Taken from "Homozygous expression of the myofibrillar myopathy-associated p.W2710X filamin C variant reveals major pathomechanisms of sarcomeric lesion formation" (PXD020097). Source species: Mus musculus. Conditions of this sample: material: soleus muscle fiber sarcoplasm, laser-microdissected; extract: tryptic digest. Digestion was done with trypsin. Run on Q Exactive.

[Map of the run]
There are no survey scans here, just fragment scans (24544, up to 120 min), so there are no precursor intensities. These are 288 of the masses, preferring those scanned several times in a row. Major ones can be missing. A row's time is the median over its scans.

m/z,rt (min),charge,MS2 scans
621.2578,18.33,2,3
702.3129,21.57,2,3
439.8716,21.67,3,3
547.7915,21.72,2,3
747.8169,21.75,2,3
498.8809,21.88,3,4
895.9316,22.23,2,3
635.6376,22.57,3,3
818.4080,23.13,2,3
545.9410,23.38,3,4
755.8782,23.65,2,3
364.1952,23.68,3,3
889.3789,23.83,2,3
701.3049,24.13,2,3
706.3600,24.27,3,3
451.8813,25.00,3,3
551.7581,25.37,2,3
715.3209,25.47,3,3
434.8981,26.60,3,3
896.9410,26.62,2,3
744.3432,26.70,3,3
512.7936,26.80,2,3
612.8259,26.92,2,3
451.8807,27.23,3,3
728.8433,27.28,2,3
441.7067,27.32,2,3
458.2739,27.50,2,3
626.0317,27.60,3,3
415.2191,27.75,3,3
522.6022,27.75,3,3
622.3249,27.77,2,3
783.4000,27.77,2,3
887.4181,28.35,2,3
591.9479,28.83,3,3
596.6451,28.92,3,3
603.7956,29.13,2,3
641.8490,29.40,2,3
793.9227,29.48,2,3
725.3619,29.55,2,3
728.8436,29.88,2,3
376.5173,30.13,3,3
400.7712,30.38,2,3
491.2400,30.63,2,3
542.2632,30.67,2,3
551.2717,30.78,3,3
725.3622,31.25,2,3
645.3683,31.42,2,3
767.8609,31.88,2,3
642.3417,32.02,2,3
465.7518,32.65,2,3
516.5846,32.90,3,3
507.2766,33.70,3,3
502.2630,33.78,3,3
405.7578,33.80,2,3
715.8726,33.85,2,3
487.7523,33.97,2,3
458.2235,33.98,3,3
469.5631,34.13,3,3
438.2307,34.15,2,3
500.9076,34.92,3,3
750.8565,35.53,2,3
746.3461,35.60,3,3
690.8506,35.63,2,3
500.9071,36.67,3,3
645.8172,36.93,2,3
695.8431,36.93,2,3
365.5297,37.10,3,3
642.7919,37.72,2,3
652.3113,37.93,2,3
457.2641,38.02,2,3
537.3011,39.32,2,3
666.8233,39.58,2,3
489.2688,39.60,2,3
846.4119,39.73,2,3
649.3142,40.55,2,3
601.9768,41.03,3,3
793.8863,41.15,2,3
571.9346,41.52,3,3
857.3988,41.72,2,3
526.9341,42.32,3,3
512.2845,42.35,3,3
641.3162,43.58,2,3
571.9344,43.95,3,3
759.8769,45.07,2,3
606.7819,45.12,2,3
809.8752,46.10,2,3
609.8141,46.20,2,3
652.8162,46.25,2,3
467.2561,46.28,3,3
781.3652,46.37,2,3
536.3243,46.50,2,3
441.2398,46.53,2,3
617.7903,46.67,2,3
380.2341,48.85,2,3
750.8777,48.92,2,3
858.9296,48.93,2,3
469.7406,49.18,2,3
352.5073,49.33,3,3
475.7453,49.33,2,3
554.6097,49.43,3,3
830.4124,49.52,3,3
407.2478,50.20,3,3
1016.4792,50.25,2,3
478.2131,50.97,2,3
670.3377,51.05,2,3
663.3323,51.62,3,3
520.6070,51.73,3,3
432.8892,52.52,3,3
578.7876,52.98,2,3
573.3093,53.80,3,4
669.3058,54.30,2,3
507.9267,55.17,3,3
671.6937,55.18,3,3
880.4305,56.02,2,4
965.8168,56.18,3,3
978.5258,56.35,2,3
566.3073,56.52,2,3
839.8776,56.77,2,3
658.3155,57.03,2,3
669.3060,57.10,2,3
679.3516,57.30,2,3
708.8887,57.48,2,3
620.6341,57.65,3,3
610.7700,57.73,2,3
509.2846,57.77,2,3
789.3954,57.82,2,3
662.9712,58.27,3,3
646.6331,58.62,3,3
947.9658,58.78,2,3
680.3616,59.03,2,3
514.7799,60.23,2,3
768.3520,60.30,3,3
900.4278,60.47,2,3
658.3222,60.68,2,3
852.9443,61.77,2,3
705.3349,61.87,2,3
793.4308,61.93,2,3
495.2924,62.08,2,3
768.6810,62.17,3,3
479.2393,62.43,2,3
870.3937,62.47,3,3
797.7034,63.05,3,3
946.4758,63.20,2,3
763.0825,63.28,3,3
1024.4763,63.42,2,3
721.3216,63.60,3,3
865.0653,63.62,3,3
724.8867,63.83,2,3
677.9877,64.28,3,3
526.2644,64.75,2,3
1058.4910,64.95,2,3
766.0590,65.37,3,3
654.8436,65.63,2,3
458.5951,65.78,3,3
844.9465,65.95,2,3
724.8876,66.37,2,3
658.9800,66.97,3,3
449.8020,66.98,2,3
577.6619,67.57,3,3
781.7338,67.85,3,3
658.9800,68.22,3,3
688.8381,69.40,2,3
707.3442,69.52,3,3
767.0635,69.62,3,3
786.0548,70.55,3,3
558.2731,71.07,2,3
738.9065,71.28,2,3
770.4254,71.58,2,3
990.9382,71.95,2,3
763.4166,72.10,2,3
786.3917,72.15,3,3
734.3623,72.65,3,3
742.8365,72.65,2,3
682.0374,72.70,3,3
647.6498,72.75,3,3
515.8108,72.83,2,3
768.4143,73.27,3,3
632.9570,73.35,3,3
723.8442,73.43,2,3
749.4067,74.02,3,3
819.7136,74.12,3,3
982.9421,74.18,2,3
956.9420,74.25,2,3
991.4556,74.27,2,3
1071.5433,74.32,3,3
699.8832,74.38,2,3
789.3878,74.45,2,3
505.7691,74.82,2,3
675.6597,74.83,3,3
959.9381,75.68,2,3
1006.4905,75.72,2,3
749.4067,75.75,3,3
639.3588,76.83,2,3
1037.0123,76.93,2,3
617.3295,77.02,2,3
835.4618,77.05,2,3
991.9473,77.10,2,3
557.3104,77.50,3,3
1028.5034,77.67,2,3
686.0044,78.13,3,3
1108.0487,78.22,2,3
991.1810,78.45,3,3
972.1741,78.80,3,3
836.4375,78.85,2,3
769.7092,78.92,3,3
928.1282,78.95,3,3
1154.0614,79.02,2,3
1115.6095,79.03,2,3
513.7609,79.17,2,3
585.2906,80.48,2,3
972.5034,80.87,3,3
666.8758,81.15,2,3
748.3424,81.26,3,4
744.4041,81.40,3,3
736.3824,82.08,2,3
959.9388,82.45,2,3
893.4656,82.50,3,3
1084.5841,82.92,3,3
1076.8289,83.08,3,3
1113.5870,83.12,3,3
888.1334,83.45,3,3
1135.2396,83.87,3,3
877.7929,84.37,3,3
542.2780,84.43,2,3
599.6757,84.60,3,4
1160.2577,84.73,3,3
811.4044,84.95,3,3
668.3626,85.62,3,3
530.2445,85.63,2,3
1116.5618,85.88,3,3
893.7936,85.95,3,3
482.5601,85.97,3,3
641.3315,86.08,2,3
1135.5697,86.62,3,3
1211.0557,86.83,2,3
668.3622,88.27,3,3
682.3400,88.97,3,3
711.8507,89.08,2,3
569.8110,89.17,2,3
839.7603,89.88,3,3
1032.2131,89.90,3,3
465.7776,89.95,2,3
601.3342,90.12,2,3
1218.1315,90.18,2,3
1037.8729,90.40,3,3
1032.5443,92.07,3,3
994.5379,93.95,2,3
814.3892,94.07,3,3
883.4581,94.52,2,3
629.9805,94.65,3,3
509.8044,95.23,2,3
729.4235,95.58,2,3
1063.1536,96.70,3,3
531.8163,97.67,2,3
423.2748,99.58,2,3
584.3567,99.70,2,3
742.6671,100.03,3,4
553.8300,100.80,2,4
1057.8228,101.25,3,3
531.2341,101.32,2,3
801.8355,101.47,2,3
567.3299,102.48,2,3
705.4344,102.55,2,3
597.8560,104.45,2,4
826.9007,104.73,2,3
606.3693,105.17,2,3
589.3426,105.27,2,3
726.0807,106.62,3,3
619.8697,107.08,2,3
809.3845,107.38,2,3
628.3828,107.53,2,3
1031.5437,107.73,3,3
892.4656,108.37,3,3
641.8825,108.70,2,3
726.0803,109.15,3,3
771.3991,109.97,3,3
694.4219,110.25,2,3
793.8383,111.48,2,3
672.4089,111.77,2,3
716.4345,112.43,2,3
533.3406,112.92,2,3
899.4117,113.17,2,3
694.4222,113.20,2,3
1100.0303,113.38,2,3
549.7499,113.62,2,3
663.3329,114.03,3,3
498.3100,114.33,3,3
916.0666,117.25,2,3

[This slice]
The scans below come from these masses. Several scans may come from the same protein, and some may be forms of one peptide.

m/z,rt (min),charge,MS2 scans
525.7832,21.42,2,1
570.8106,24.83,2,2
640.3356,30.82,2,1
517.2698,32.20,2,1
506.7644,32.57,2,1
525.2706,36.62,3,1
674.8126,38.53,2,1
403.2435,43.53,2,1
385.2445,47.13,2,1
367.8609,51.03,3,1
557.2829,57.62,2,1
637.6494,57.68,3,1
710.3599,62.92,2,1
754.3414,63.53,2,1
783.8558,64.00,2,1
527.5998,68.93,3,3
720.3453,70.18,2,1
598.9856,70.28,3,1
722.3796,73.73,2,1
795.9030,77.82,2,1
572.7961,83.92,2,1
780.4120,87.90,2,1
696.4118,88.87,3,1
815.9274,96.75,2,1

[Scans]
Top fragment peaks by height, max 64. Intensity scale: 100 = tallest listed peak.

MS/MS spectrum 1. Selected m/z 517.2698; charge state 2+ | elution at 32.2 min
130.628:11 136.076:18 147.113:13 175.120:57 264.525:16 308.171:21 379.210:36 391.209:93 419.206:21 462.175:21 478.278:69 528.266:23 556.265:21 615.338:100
Ion assignments:
175.120 → y1 +R
379.210 → y3 +GF
478.278 → y4 +V
615.338 → y5 +H
308.171 → y5^2+
419.206 → b4
556.265 → b5 +H
391.209 → a4
528.266 → a5
First choice: (pyro)-QLGHHVGFR 0.99

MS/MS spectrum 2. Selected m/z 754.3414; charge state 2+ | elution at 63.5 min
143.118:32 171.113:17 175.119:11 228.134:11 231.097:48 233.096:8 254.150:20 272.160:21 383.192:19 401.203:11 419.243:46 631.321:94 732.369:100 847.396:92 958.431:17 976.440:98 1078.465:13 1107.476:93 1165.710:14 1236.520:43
Ion assignments:
175.119 → y1 +R
419.243 → y3 +ML
631.321 → y5 +PD
732.369 → y6 +T
847.396 → y7 +D
976.440 → y8 +E
1107.476 → y9 +M
1236.520 → y10 +E
171.113 → b2 +GL
272.160 → b3 +T
401.203 → b4 +E
958.431 → y8-H2O
254.150 → b3-H2O
383.192 → b4-H2O
143.118 → a2
231.097 → internal TE
First choice: GLTEMEDTPDMLR 0.99

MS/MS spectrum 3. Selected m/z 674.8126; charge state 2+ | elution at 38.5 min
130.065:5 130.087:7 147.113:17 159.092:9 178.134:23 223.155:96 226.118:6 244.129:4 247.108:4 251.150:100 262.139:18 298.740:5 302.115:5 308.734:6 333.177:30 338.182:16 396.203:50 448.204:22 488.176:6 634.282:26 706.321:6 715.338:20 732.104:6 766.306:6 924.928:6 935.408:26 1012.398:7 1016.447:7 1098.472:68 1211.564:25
Ion assignments:
147.113 → y1 +K
262.139 → y2 +D
333.177 → y3 +A
448.204 → y4 +D
634.282 → y5 +W
935.408 → y8 +TEA
1098.472 → y9 +Y
1211.564 → y10 +L
251.150 → b2 +HL
715.338 → b6
1016.447 → b8 +WD
130.087 → y1-NH3
244.129 → y2-H2O
396.203 → b3-H2O
223.155 → a2
302.115 → internal WD
488.176 → internal WDAD
159.092 → imm(W)
First choice: HLYTEAWDADK 0.99

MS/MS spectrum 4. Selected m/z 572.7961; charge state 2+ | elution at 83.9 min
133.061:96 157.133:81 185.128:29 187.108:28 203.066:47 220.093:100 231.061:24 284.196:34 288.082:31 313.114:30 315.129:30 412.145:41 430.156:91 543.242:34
Ion assignments:
133.061 → y1 +N
220.093 → y2 +S
231.061 → b2 +DD
288.082 → b3 +G
430.156 → b5 +AA
543.242 → b6 +I
412.145 → b5-H2O
203.066 → a2
157.133 → internal AI-CO
185.128 → internal AI
187.108 → internal VS
284.196 → internal LVA
315.129 → internal DGAA
First choice: DDGAAILVAVSN 0.99

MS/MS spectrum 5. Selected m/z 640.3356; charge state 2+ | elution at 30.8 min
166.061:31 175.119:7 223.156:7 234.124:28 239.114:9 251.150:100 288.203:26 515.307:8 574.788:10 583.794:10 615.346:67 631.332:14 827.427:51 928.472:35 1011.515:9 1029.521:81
Ion assignments:
175.119 → y1 +R
288.203 → y2 +I
615.346 → y5 +TPE
827.427 → y7 +PD
928.472 → y8 +T
1029.521 → y9 +T
583.794 → y10^2+ +H
251.150 → b2 +IH
1011.515 → y9-H2O
574.788 → y10-H2O^2+
223.156 → a2
631.332 → precursor-H2O^2+
239.114 → internal HT
First choice: IHTTPDTPEIR 0.99

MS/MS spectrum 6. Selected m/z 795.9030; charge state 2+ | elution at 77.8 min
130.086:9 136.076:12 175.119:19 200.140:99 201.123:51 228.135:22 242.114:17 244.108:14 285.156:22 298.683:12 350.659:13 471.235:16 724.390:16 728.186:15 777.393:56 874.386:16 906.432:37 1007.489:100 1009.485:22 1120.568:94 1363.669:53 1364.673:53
Ion assignments:
175.119 → y1 +R
777.393 → y7
906.432 → y8 +E
1007.489 → y9 +T
1120.568 → y10 +L
1363.669 → y12 +GW
228.135 → b2 +(cam)-GI
285.156 → b3 +G
471.235 → b4 +W
200.140 → a2
244.108 → internal GW
1364.673 → y12 isotope
First choice: (cam)-GIGWLTEGSVEVMR 0.60

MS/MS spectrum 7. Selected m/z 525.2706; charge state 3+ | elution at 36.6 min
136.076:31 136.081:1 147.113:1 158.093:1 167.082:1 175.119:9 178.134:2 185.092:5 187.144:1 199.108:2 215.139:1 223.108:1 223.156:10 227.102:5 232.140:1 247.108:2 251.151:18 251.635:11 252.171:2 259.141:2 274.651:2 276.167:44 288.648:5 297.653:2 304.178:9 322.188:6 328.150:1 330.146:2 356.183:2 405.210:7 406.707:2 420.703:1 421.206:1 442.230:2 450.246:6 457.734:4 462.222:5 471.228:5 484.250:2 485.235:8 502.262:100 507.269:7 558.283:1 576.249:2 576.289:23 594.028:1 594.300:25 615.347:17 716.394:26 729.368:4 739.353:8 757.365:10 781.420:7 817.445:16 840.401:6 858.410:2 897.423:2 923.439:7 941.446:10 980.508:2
Ion assignments:
175.119 → y1 +R
276.167 → y2 +T
405.210 → y3 +E
502.262 → y4 +P
251.635 → y4^2+
615.347 → y5 +L
716.394 → y6 +T
817.445 → y7 +T
980.508 → y8 +Y
251.151 → b2 +HL
322.188 → b3 +A
450.246 → b4 +Q
507.269 → b5 +G
594.300 → b6 +S
297.653 → b6^2+
757.365 → b7 +Y
858.410 → b8 +T
158.093 → y1-NH3
259.141 → y2-NH3
484.250 → y4-H2O
485.235 → y4-NH3
304.178 → b3-H2O
576.289 → b6-H2O
288.648 → b6-H2O^2+
739.353 → b7-H2O
840.401 → b8-H2O
420.703 → b8-H2O^2+
941.446 → b9-H2O
471.228 → b9-H2O^2+
223.156 → a2
729.368 → a7
187.144 → internal TL-CO
199.108 → internal PE-CO
215.139 → internal TL
227.102 → internal PE
328.150 → internal PET
136.076 → imm(Y)
First choice: HLAQGSYTTLPETR 0.99

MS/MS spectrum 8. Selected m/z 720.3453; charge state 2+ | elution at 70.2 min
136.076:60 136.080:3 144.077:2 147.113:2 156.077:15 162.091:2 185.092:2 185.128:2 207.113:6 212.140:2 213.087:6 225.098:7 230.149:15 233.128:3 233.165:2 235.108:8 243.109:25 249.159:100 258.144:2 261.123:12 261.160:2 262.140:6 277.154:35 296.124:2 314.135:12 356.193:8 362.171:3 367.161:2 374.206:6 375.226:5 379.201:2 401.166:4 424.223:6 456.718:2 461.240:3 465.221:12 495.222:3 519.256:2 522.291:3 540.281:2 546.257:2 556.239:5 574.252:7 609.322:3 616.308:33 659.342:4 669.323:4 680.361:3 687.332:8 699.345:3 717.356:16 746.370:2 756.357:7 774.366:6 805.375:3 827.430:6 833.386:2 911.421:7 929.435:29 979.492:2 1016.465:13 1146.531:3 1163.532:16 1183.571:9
Ion assignments:
156.077 → y1 +H
243.109 → y2 +S
356.193 → y3 +I
519.256 → y4 +Y
616.308 → y5 +P
717.356 → y6 +T
929.435 → y8 +PD
465.221 → y8^2+
1016.465 → y9 +S
1163.532 → y10 +F
277.154 → b2 +YI
424.223 → b3 +F
225.098 → y2-H2O
699.345 → y6-H2O
911.421 → y8-H2O
249.159 → a2
185.092 → internal SP
207.113 → internal FS-CO
213.087 → internal PD
233.128 → internal PY-CO
233.165 → internal IF-CO
235.108 → internal FS
261.123 → internal PY
261.160 → internal IF
296.124 → internal PDT-H2O
314.135 → internal PDT
362.171 → internal TPY
374.206 → internal PYI
401.166 → internal SPDT
461.240 → internal PYIS
574.252 → internal PDTPY
687.332 → internal PDTPYI
136.076 → imm(Y)
First choice: YIFSPDTPYISH 0.99

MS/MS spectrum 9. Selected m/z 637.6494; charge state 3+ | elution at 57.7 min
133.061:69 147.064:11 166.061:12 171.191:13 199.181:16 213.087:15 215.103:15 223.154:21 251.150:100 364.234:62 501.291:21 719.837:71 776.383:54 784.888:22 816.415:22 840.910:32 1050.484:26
Ion assignments:
133.061 → y1 +N
251.150 → b2 +LH
364.234 → b3 +L
501.291 → b4 +H
816.415 → b6 +EW
719.837 → b11^2+
776.383 → b12^2+ +L
215.103 → y2-NH3
223.154 → a2
213.087 → internal PD
First choice: LHLHEWIC(cam)HPDLQVN 0.99

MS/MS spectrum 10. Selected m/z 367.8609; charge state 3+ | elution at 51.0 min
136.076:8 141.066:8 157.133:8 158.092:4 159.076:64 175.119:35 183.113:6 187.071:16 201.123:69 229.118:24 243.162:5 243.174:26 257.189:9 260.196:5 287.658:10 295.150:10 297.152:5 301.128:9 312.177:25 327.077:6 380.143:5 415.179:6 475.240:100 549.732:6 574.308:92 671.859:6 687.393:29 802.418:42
Ion assignments:
175.119 → y1 +R
312.177 → y2 +H
475.240 → y3 +Y
574.308 → y4 +V
287.658 → y4^2+
687.393 → y5 +I
802.418 → y6 +D
187.071 → b2 +DA
415.179 → b4 +LD
158.092 → y1-NH3
295.150 → y2-NH3
159.076 → a2
201.123 → internal LD-CO
229.118 → internal LD
301.128 → internal YH
136.076 → imm(Y)
First choice: DALDIVYHR 0.99

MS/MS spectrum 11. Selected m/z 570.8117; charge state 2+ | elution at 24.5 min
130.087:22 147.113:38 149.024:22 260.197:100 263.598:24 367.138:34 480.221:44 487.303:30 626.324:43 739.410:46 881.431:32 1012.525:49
Ion assignments:
147.113 → y1 +K
260.197 → y2 +L
626.324 → y5 +HND
739.410 → y6 +L
1012.525 → y8 +SW
881.431 → b7
130.087 → y1-NH3
367.138 → internal HND
480.221 → internal LHND
First choice: KSWLHNDLK 0.99

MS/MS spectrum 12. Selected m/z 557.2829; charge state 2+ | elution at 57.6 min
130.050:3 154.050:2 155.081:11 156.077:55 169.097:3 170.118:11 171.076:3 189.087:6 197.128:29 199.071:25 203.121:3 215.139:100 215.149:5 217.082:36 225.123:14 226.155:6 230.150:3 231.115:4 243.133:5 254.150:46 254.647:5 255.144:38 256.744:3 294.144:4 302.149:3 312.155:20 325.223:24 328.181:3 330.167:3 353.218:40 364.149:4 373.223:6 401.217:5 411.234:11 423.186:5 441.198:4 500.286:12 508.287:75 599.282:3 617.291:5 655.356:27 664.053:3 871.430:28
Ion assignments:
156.077 → y1 +H
255.144 → y2 +V
411.234 → y4 +GV
508.287 → y5 +P
254.647 → y5^2+
655.356 → y6 +F
328.181 → y6^2+
871.430 → y8 +SE
243.133 → b2 +EI
330.167 → b3 +S
225.123 → b2-H2O
312.155 → b3-H2O
441.198 → b4-H2O
215.139 → a2
155.081 → internal PG
189.087 → internal SE-CO
199.071 → internal SE-H2O
217.082 → internal SE
254.150 → internal PGV
302.149 → internal FPG
353.218 → internal PGVV
364.149 → internal SEF
401.217 → internal FPGV
First choice: EISEFPGVVH 0.99

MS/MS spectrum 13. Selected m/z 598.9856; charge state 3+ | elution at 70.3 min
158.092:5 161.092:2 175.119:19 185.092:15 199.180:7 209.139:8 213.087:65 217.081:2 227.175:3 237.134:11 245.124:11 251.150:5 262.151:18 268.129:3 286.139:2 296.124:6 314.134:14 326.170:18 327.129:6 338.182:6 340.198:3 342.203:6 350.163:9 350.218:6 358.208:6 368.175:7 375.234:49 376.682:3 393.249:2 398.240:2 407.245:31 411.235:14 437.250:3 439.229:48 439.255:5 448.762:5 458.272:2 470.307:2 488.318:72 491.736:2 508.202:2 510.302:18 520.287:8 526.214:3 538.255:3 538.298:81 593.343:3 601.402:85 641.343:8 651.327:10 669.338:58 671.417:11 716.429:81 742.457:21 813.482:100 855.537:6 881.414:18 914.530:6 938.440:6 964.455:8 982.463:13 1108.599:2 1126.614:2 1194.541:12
Ion assignments:
175.119 → y1 +R
262.151 → y2 +S
375.234 → y3 +L
488.318 → y4 +L
601.402 → y5 +I
716.429 → y6 +D
813.482 → y7 +P
407.245 → y7^2+
914.530 → y8 +T
1126.614 → y10 +PD
439.229 → b4
538.298 → b5 +V
669.338 → b6 +M
881.414 → b8 +PD
982.463 → b9 +T
491.736 → b9^2+
1194.541 → b11 +PD
158.092 → y1-NH3
245.124 → y2-NH3
358.208 → y3-NH3
470.307 → y4-H2O
398.240 → y7-H2O^2+
448.762 → y8-H2O^2+
1108.599 → y10-H2O
520.287 → b5-H2O
651.327 → b6-H2O
326.170 → b6-H2O^2+
964.455 → b9-H2O
161.092 → a2
411.235 → a4
510.302 → a5
641.343 → a6
185.092 → internal PD-CO
199.180 → internal IL-CO
209.139 → internal HV-CO
213.087 → internal PD
217.081 → internal DT
227.175 → internal IL
237.134 → internal HV
251.150 → internal IH
296.124 → internal PDT-H2O
314.134 → internal PDT
338.182 → internal SIH
342.203 → internal DIL
350.218 → internal IHV
368.175 → internal HVM
437.250 → internal SIHV
439.255 → internal PDIL
526.214 → internal PDTPD
First choice: TSIHVMPDTPDILLSR 0.99

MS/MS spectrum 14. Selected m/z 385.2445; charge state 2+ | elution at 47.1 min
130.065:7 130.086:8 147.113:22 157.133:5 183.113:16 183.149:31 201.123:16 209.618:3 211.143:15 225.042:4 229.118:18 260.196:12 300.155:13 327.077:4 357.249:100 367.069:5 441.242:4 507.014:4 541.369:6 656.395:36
Ion assignments:
147.113 → y1 +K
260.196 → y2 +I
357.249 → y3 +P
541.369 → y5 +AI
656.395 → y6 +D
229.118 → b2 +ID
300.155 → b3 +A
130.086 → y1-NH3
201.123 → a2
183.149 → internal IP-CO
211.143 → internal IP
First choice: IDAIPIK 0.50; or LDAIPIK 0.50
Mass alone cannot separate the I and L versions.

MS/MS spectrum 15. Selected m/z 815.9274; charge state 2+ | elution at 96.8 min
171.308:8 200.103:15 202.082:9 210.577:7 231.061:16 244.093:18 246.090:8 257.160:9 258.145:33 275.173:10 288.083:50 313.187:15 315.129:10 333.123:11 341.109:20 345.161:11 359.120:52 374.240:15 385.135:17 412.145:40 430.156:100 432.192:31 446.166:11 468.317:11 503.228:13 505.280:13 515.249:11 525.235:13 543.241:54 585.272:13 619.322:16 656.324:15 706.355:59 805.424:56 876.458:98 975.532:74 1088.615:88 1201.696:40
Compared with scan 4, the neutral mass is about 486.26 Da heavier. Recurring here: scan 4's b2, b3, b5 and b6. Moved by the same mass: scan 4's y1 to 619.322 (y5 here), y2 to 706.355 (y6 here).
Ion assignments:
275.173 → y2 +QK
374.240 → y3 +V
505.280 → y4 +M
619.322 → y5 +N
706.355 → y6 +S
805.424 → y7 +V
876.458 → y8 +A
975.532 → y9 +V
1088.615 → y10 +L
1201.696 → y11 +I
231.061 → b2 +DD
288.083 → b3 +G
359.120 → b4 +A
430.156 → b5 +A
543.241 → b6 +I
656.324 → b7 +L
257.160 → y2-H2O
258.145 → y2-NH3
341.109 → b4-H2O
412.145 → b5-H2O
525.235 → b6-H2O
515.249 → a6
200.103 → internal GAA
202.082 → internal SN
244.093 → internal DGA
246.090 → internal NM
313.187 → internal GAAI
315.129 → internal DGAA
333.123 → internal SNM
345.161 → internal NMV
432.192 → internal VSNM
First choice: DDGAAILVAVSNMVQK 0.99

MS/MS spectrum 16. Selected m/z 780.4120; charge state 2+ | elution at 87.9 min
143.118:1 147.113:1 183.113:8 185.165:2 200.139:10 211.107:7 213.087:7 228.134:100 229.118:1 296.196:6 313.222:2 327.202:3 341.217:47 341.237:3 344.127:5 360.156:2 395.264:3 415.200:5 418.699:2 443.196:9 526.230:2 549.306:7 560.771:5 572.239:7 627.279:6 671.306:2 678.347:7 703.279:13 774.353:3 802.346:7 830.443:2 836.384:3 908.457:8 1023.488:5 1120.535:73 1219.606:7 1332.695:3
Ion assignments:
147.113 → y1 +K
549.306 → y5
678.347 → y6 +E
908.457 → y8 +MV
1023.488 → y9 +D
1120.535 → y10 +P
560.771 → y10^2+
1219.606 → y11 +V
1332.695 → y12 +I
228.134 → b2 +IN
341.217 → b3 +I
211.107 → b2-NH3
200.139 → a2
313.222 → a3
213.087 → internal PD
229.118 → internal VE
327.202 → internal NIV
344.127 → internal PDM
360.156 → internal MVE
443.196 → internal VPDM
572.239 → internal PDMVE
703.279 → internal PDMVEM
First choice: INIVPDMVEMVTAK 0.99

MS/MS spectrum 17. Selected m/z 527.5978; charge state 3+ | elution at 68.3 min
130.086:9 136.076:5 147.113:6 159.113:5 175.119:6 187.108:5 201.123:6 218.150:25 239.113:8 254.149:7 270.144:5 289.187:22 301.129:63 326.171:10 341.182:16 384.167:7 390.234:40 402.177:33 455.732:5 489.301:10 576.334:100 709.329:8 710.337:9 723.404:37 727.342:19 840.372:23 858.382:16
Ion assignments:
147.113 → y1 +K
218.150 → y2 +A
289.187 → y3 +A
390.234 → y4 +T
489.301 → y5 +V
576.334 → y6 +S
723.404 → y7 +F
301.129 → b2 +YH
402.177 → b3 +T
727.342 → b6 +PLD
858.382 → b7 +M
130.086 → y1-NH3
201.123 → y2-NH3
187.108 → y4-NH3^2+
384.167 → b3-H2O
709.329 → b6-H2O
840.372 → b7-H2O
239.113 → internal HT
326.171 → internal PLD
136.076 → imm(Y)
First choice: YHTPLDMFSVTAAK 0.99

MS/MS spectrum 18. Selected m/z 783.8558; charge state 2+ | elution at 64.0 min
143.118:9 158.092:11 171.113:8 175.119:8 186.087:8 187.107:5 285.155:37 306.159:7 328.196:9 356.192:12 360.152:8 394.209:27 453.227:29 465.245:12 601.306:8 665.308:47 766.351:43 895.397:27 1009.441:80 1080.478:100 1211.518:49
Ion assignments:
175.119 → y1 +R
306.159 → y2 +M
453.227 → y3 +F
665.308 → y5 +PD
766.351 → y6 +T
895.397 → y7 +E
1009.441 → y8 +N
1080.478 → y9 +A
1211.518 → y10 +M
171.113 → b2 +GL
285.155 → b3 +N
356.192 → b4 +A
158.092 → y1-NH3
143.118 → a2
328.196 → a4
186.087 → internal NA
360.152 → internal PDF
First choice: GLNAMANETPDFMR 0.99

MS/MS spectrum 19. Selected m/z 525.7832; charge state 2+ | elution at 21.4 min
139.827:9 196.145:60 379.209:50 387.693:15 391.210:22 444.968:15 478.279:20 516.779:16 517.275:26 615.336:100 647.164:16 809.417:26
Against scan 1, the neutral mass is about 17.03 Da heavier. Shared peaks include scan 1's y3, y4 and y5.
Ion assignments:
379.209 → y3 +GFR
478.279 → y4 +V
615.336 → y5 +H
809.417 → y7 +GH
516.779 → precursor-H2O^2+
517.275 → precursor-NH3^2+
First choice: QLGHHVGFR 0.99

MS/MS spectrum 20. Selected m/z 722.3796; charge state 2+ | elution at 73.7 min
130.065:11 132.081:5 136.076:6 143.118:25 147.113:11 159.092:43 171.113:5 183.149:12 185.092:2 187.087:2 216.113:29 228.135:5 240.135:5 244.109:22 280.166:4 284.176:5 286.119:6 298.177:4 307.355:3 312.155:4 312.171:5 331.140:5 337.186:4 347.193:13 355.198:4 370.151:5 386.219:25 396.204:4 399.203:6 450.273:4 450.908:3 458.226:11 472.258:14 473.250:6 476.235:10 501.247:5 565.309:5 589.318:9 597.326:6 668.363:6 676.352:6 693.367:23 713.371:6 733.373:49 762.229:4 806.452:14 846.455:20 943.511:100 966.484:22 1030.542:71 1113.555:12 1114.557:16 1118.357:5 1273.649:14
Ion assignments:
147.113 → y1 +K
347.193 → y3 +AE
476.235 → y4 +E
589.318 → y5 +L
676.352 → y6 +S
733.373 → y7 +G
846.455 → y8 +L
943.511 → y9 +P
472.258 → y9^2+
1030.542 → y10 +S
1273.649 → y12 +GW
171.113 → b2 +GI
228.135 → b3 +G
501.247 → b5 +WS
458.226 → y4-H2O
396.204 → b4-H2O
693.367 → b7-H2O
143.118 → a2
473.250 → a5
713.371 → precursor-H2O^2+
185.092 → internal SP
216.113 → internal GW-CO
244.109 → internal GW
280.166 → internal SPL-H2O
298.177 → internal SPL
331.140 → internal GWS
355.198 → internal SPLG
597.326 → internal PLGSLE
159.092 → imm(W)
First choice: GIGWSPLGSLEAEK 0.99
Likely co-fragmented peptide: ESIFC(cam)IQYNIR/2 at m/z 721.86, with y4 565.309, y6 806.452, y7 966.484, y8 1113.555

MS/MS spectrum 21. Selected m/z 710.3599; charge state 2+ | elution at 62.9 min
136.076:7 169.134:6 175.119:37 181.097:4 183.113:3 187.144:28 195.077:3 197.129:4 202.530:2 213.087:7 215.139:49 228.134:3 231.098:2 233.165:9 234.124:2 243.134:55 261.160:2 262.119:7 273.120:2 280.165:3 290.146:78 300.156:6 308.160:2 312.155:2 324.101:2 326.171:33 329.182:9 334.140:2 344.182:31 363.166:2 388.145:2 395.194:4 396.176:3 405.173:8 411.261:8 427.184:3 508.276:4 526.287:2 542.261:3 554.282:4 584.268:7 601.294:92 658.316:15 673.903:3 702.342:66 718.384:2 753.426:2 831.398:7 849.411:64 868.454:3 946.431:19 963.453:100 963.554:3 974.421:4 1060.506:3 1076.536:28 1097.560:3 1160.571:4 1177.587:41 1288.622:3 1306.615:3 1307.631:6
Ion assignments:
175.119 → y1 +R
290.146 → y2 +D
405.173 → y3 +D
601.294 → y5 +PV
702.342 → y6 +T
849.411 → y7 +F
963.453 → y8 +N
1076.536 → y9 +L
1177.587 → y10 +T
243.134 → b2 +IE
344.182 → b3 +T
718.384 → b6 +LNF
273.120 → y2-NH3
388.145 → y3-NH3
584.268 → y5-NH3
831.398 → y7-H2O
946.431 → y8-NH3
1288.622 → y11-H2O
326.171 → b3-H2O
554.282 → b5-NH3
215.139 → a2
169.134 → internal PV-CO
197.129 → internal PV
213.087 → internal ET-H2O
228.134 → internal LN
231.098 → internal ET
234.124 → internal NF-CO
262.119 → internal NF
312.155 → internal PVD
329.182 → internal TLN
363.166 → internal NFT
427.184 → internal PVDD
First choice: IETLNFTPVDDR 0.99

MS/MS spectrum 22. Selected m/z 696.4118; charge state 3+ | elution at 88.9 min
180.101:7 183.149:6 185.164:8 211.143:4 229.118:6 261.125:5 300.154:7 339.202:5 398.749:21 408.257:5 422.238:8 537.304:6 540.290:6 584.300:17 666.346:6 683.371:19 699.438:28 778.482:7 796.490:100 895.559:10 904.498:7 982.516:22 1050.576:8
Ion assignments:
699.438 → y6
796.490 → y7 +P
398.749 → y7^2+
895.559 → y8 +V
584.300 → b5
683.371 → b6 +V
982.516 → b9 +LAD
778.482 → y7-H2O
666.346 → b6-NH3
185.164 → a2
183.149 → internal PL-CO
211.143 → internal PL
229.118 → internal EV
300.154 → internal LAD
339.202 → internal PQL
422.238 → internal VPPQ
537.304 → internal PPQLT
First choice: LVNQEVLADPLVPPQLTIK 0.90

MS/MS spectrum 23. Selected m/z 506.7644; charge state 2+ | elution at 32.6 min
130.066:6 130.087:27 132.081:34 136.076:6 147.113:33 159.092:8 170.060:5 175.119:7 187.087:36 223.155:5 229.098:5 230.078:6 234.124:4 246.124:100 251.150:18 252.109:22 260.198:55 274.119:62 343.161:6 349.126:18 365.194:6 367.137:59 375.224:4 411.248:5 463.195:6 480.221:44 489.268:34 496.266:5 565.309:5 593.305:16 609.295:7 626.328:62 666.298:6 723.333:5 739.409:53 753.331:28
Relative to scan 11, the neutral mass is about 128.09 Da lighter. Shared peaks include that scan's y1, y2, y5 and y6. Shifted by that mass: scan 11's b7 to 753.331 (b6 here).
Ion assignments:
147.113 → y1 +K
260.198 → y2 +L
375.224 → y3 +D
489.268 → y4 +N
626.328 → y5 +H
739.409 → y6 +L
274.119 → b2 +SW
753.331 → b6
130.087 → y1-NH3
609.295 → y5-NH3
246.124 → a2
223.155 → internal LH-CO
230.078 → internal ND
251.150 → internal LH
252.109 → internal HN
343.161 → internal NDL
365.194 → internal LHN
367.137 → internal HND
480.221 → internal LHND
159.092 → imm(W)
First choice: SWLHNDLK 0.99

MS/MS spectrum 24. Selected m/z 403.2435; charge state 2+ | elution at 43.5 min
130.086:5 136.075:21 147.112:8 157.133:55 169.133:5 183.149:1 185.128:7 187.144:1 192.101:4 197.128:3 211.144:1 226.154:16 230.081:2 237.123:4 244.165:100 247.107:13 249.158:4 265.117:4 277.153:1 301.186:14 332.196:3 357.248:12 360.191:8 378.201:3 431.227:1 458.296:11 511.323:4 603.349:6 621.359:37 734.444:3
Ion assignments:
147.112 → y1 +K
244.165 → y2 +P
357.248 → y3 +L
458.296 → y4 +T
621.359 → y5 +Y
734.444 → y6 +L
185.128 → b2 +AL
130.086 → y1-NH3
226.154 → y2-H2O
603.349 → y5-H2O
431.227 → b4-H2O
157.133 → a2
183.149 → internal LP-CO
211.144 → internal LP
237.123 → internal YT-CO
247.107 → internal YT-H2O
249.158 → internal LY-CO
265.117 → internal YT
277.153 → internal LY
360.191 → internal LYT-H2O
378.201 → internal LYT
136.075 → imm(Y)
First choice: ALYTLPK 0.99

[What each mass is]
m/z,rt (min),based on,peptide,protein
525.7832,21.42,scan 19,QLGHHVGFR,Neb
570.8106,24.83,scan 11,KSWLHNDLK,Ndufs1
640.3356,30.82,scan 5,IHTTPDTPEIR,Neb
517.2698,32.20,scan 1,(pyro)-QLGHHVGFR,Neb
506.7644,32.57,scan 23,SWLHNDLK,Ndufs1
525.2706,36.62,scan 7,HLAQGSYTTLPETR,Neb
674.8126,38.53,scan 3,HLYTEAWDADK,Neb
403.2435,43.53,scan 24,ALYTLPK,Neb
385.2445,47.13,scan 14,IDAIPIK (I or L uncertain),Neb
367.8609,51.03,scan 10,DALDIVYHR,Neb
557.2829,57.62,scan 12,EISEFPGVVH,Neb
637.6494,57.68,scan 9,LHLHEWIC(cam)HPDLQVN,Neb
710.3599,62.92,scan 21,IETLNFTPVDDR,Neb
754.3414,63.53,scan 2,GLTEMEDTPDMLR,Neb
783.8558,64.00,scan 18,GLNAMANETPDFMR,Neb
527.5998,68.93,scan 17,YHTPLDMFSVTAAK,Neb
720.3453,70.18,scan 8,YIFSPDTPYISH,Neb
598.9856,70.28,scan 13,TSIHVMPDTPDILLSR,Neb
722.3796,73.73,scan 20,GIGWSPLGSLEAEK,Neb
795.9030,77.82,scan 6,(cam)-GIGWLTEGSVEVMR (uncertain),"Neb, if the peptide is right"
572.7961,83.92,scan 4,DDGAAILVAVSN,Ndufs1
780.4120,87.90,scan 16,INIVPDMVEMVTAK,Neb
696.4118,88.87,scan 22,LVNQEVLADPLVPPQLTIK,Ndufs1
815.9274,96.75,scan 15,DDGAAILVAVSNMVQK,Ndufs1

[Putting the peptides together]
- Scans 1, 2, 3, 5, 7, 8, 9, 10, 12, 13, 14, 16, 17, 18, 19, 20, 21 and 24: 17 peptides of Nebulin (Neb, A0A571BF58). These scans cover residues 1063-1069, 1620-1633, 1753-1768, 2416-2429, 3931-3941, 4254-4262, 4875-4886, 5159-5170, 5235-5244, 5473-5479, 5513-5526, 5539-5553, 5756-5766, 6006-6014, 6418-6431, 6745-6757 and 6782-6795 of its 7523 residues. Scan 6 may belong here too.
- Scans 4, 11, 15, 22 and 23: 5 peptides of NADH-ubiquinone oxidoreductase 75 kDa subunit, mitochondrial (Ndufs1, Q91VD9). These scans cover residues 420-428, 484-499 and 674-692 of its 727 residues.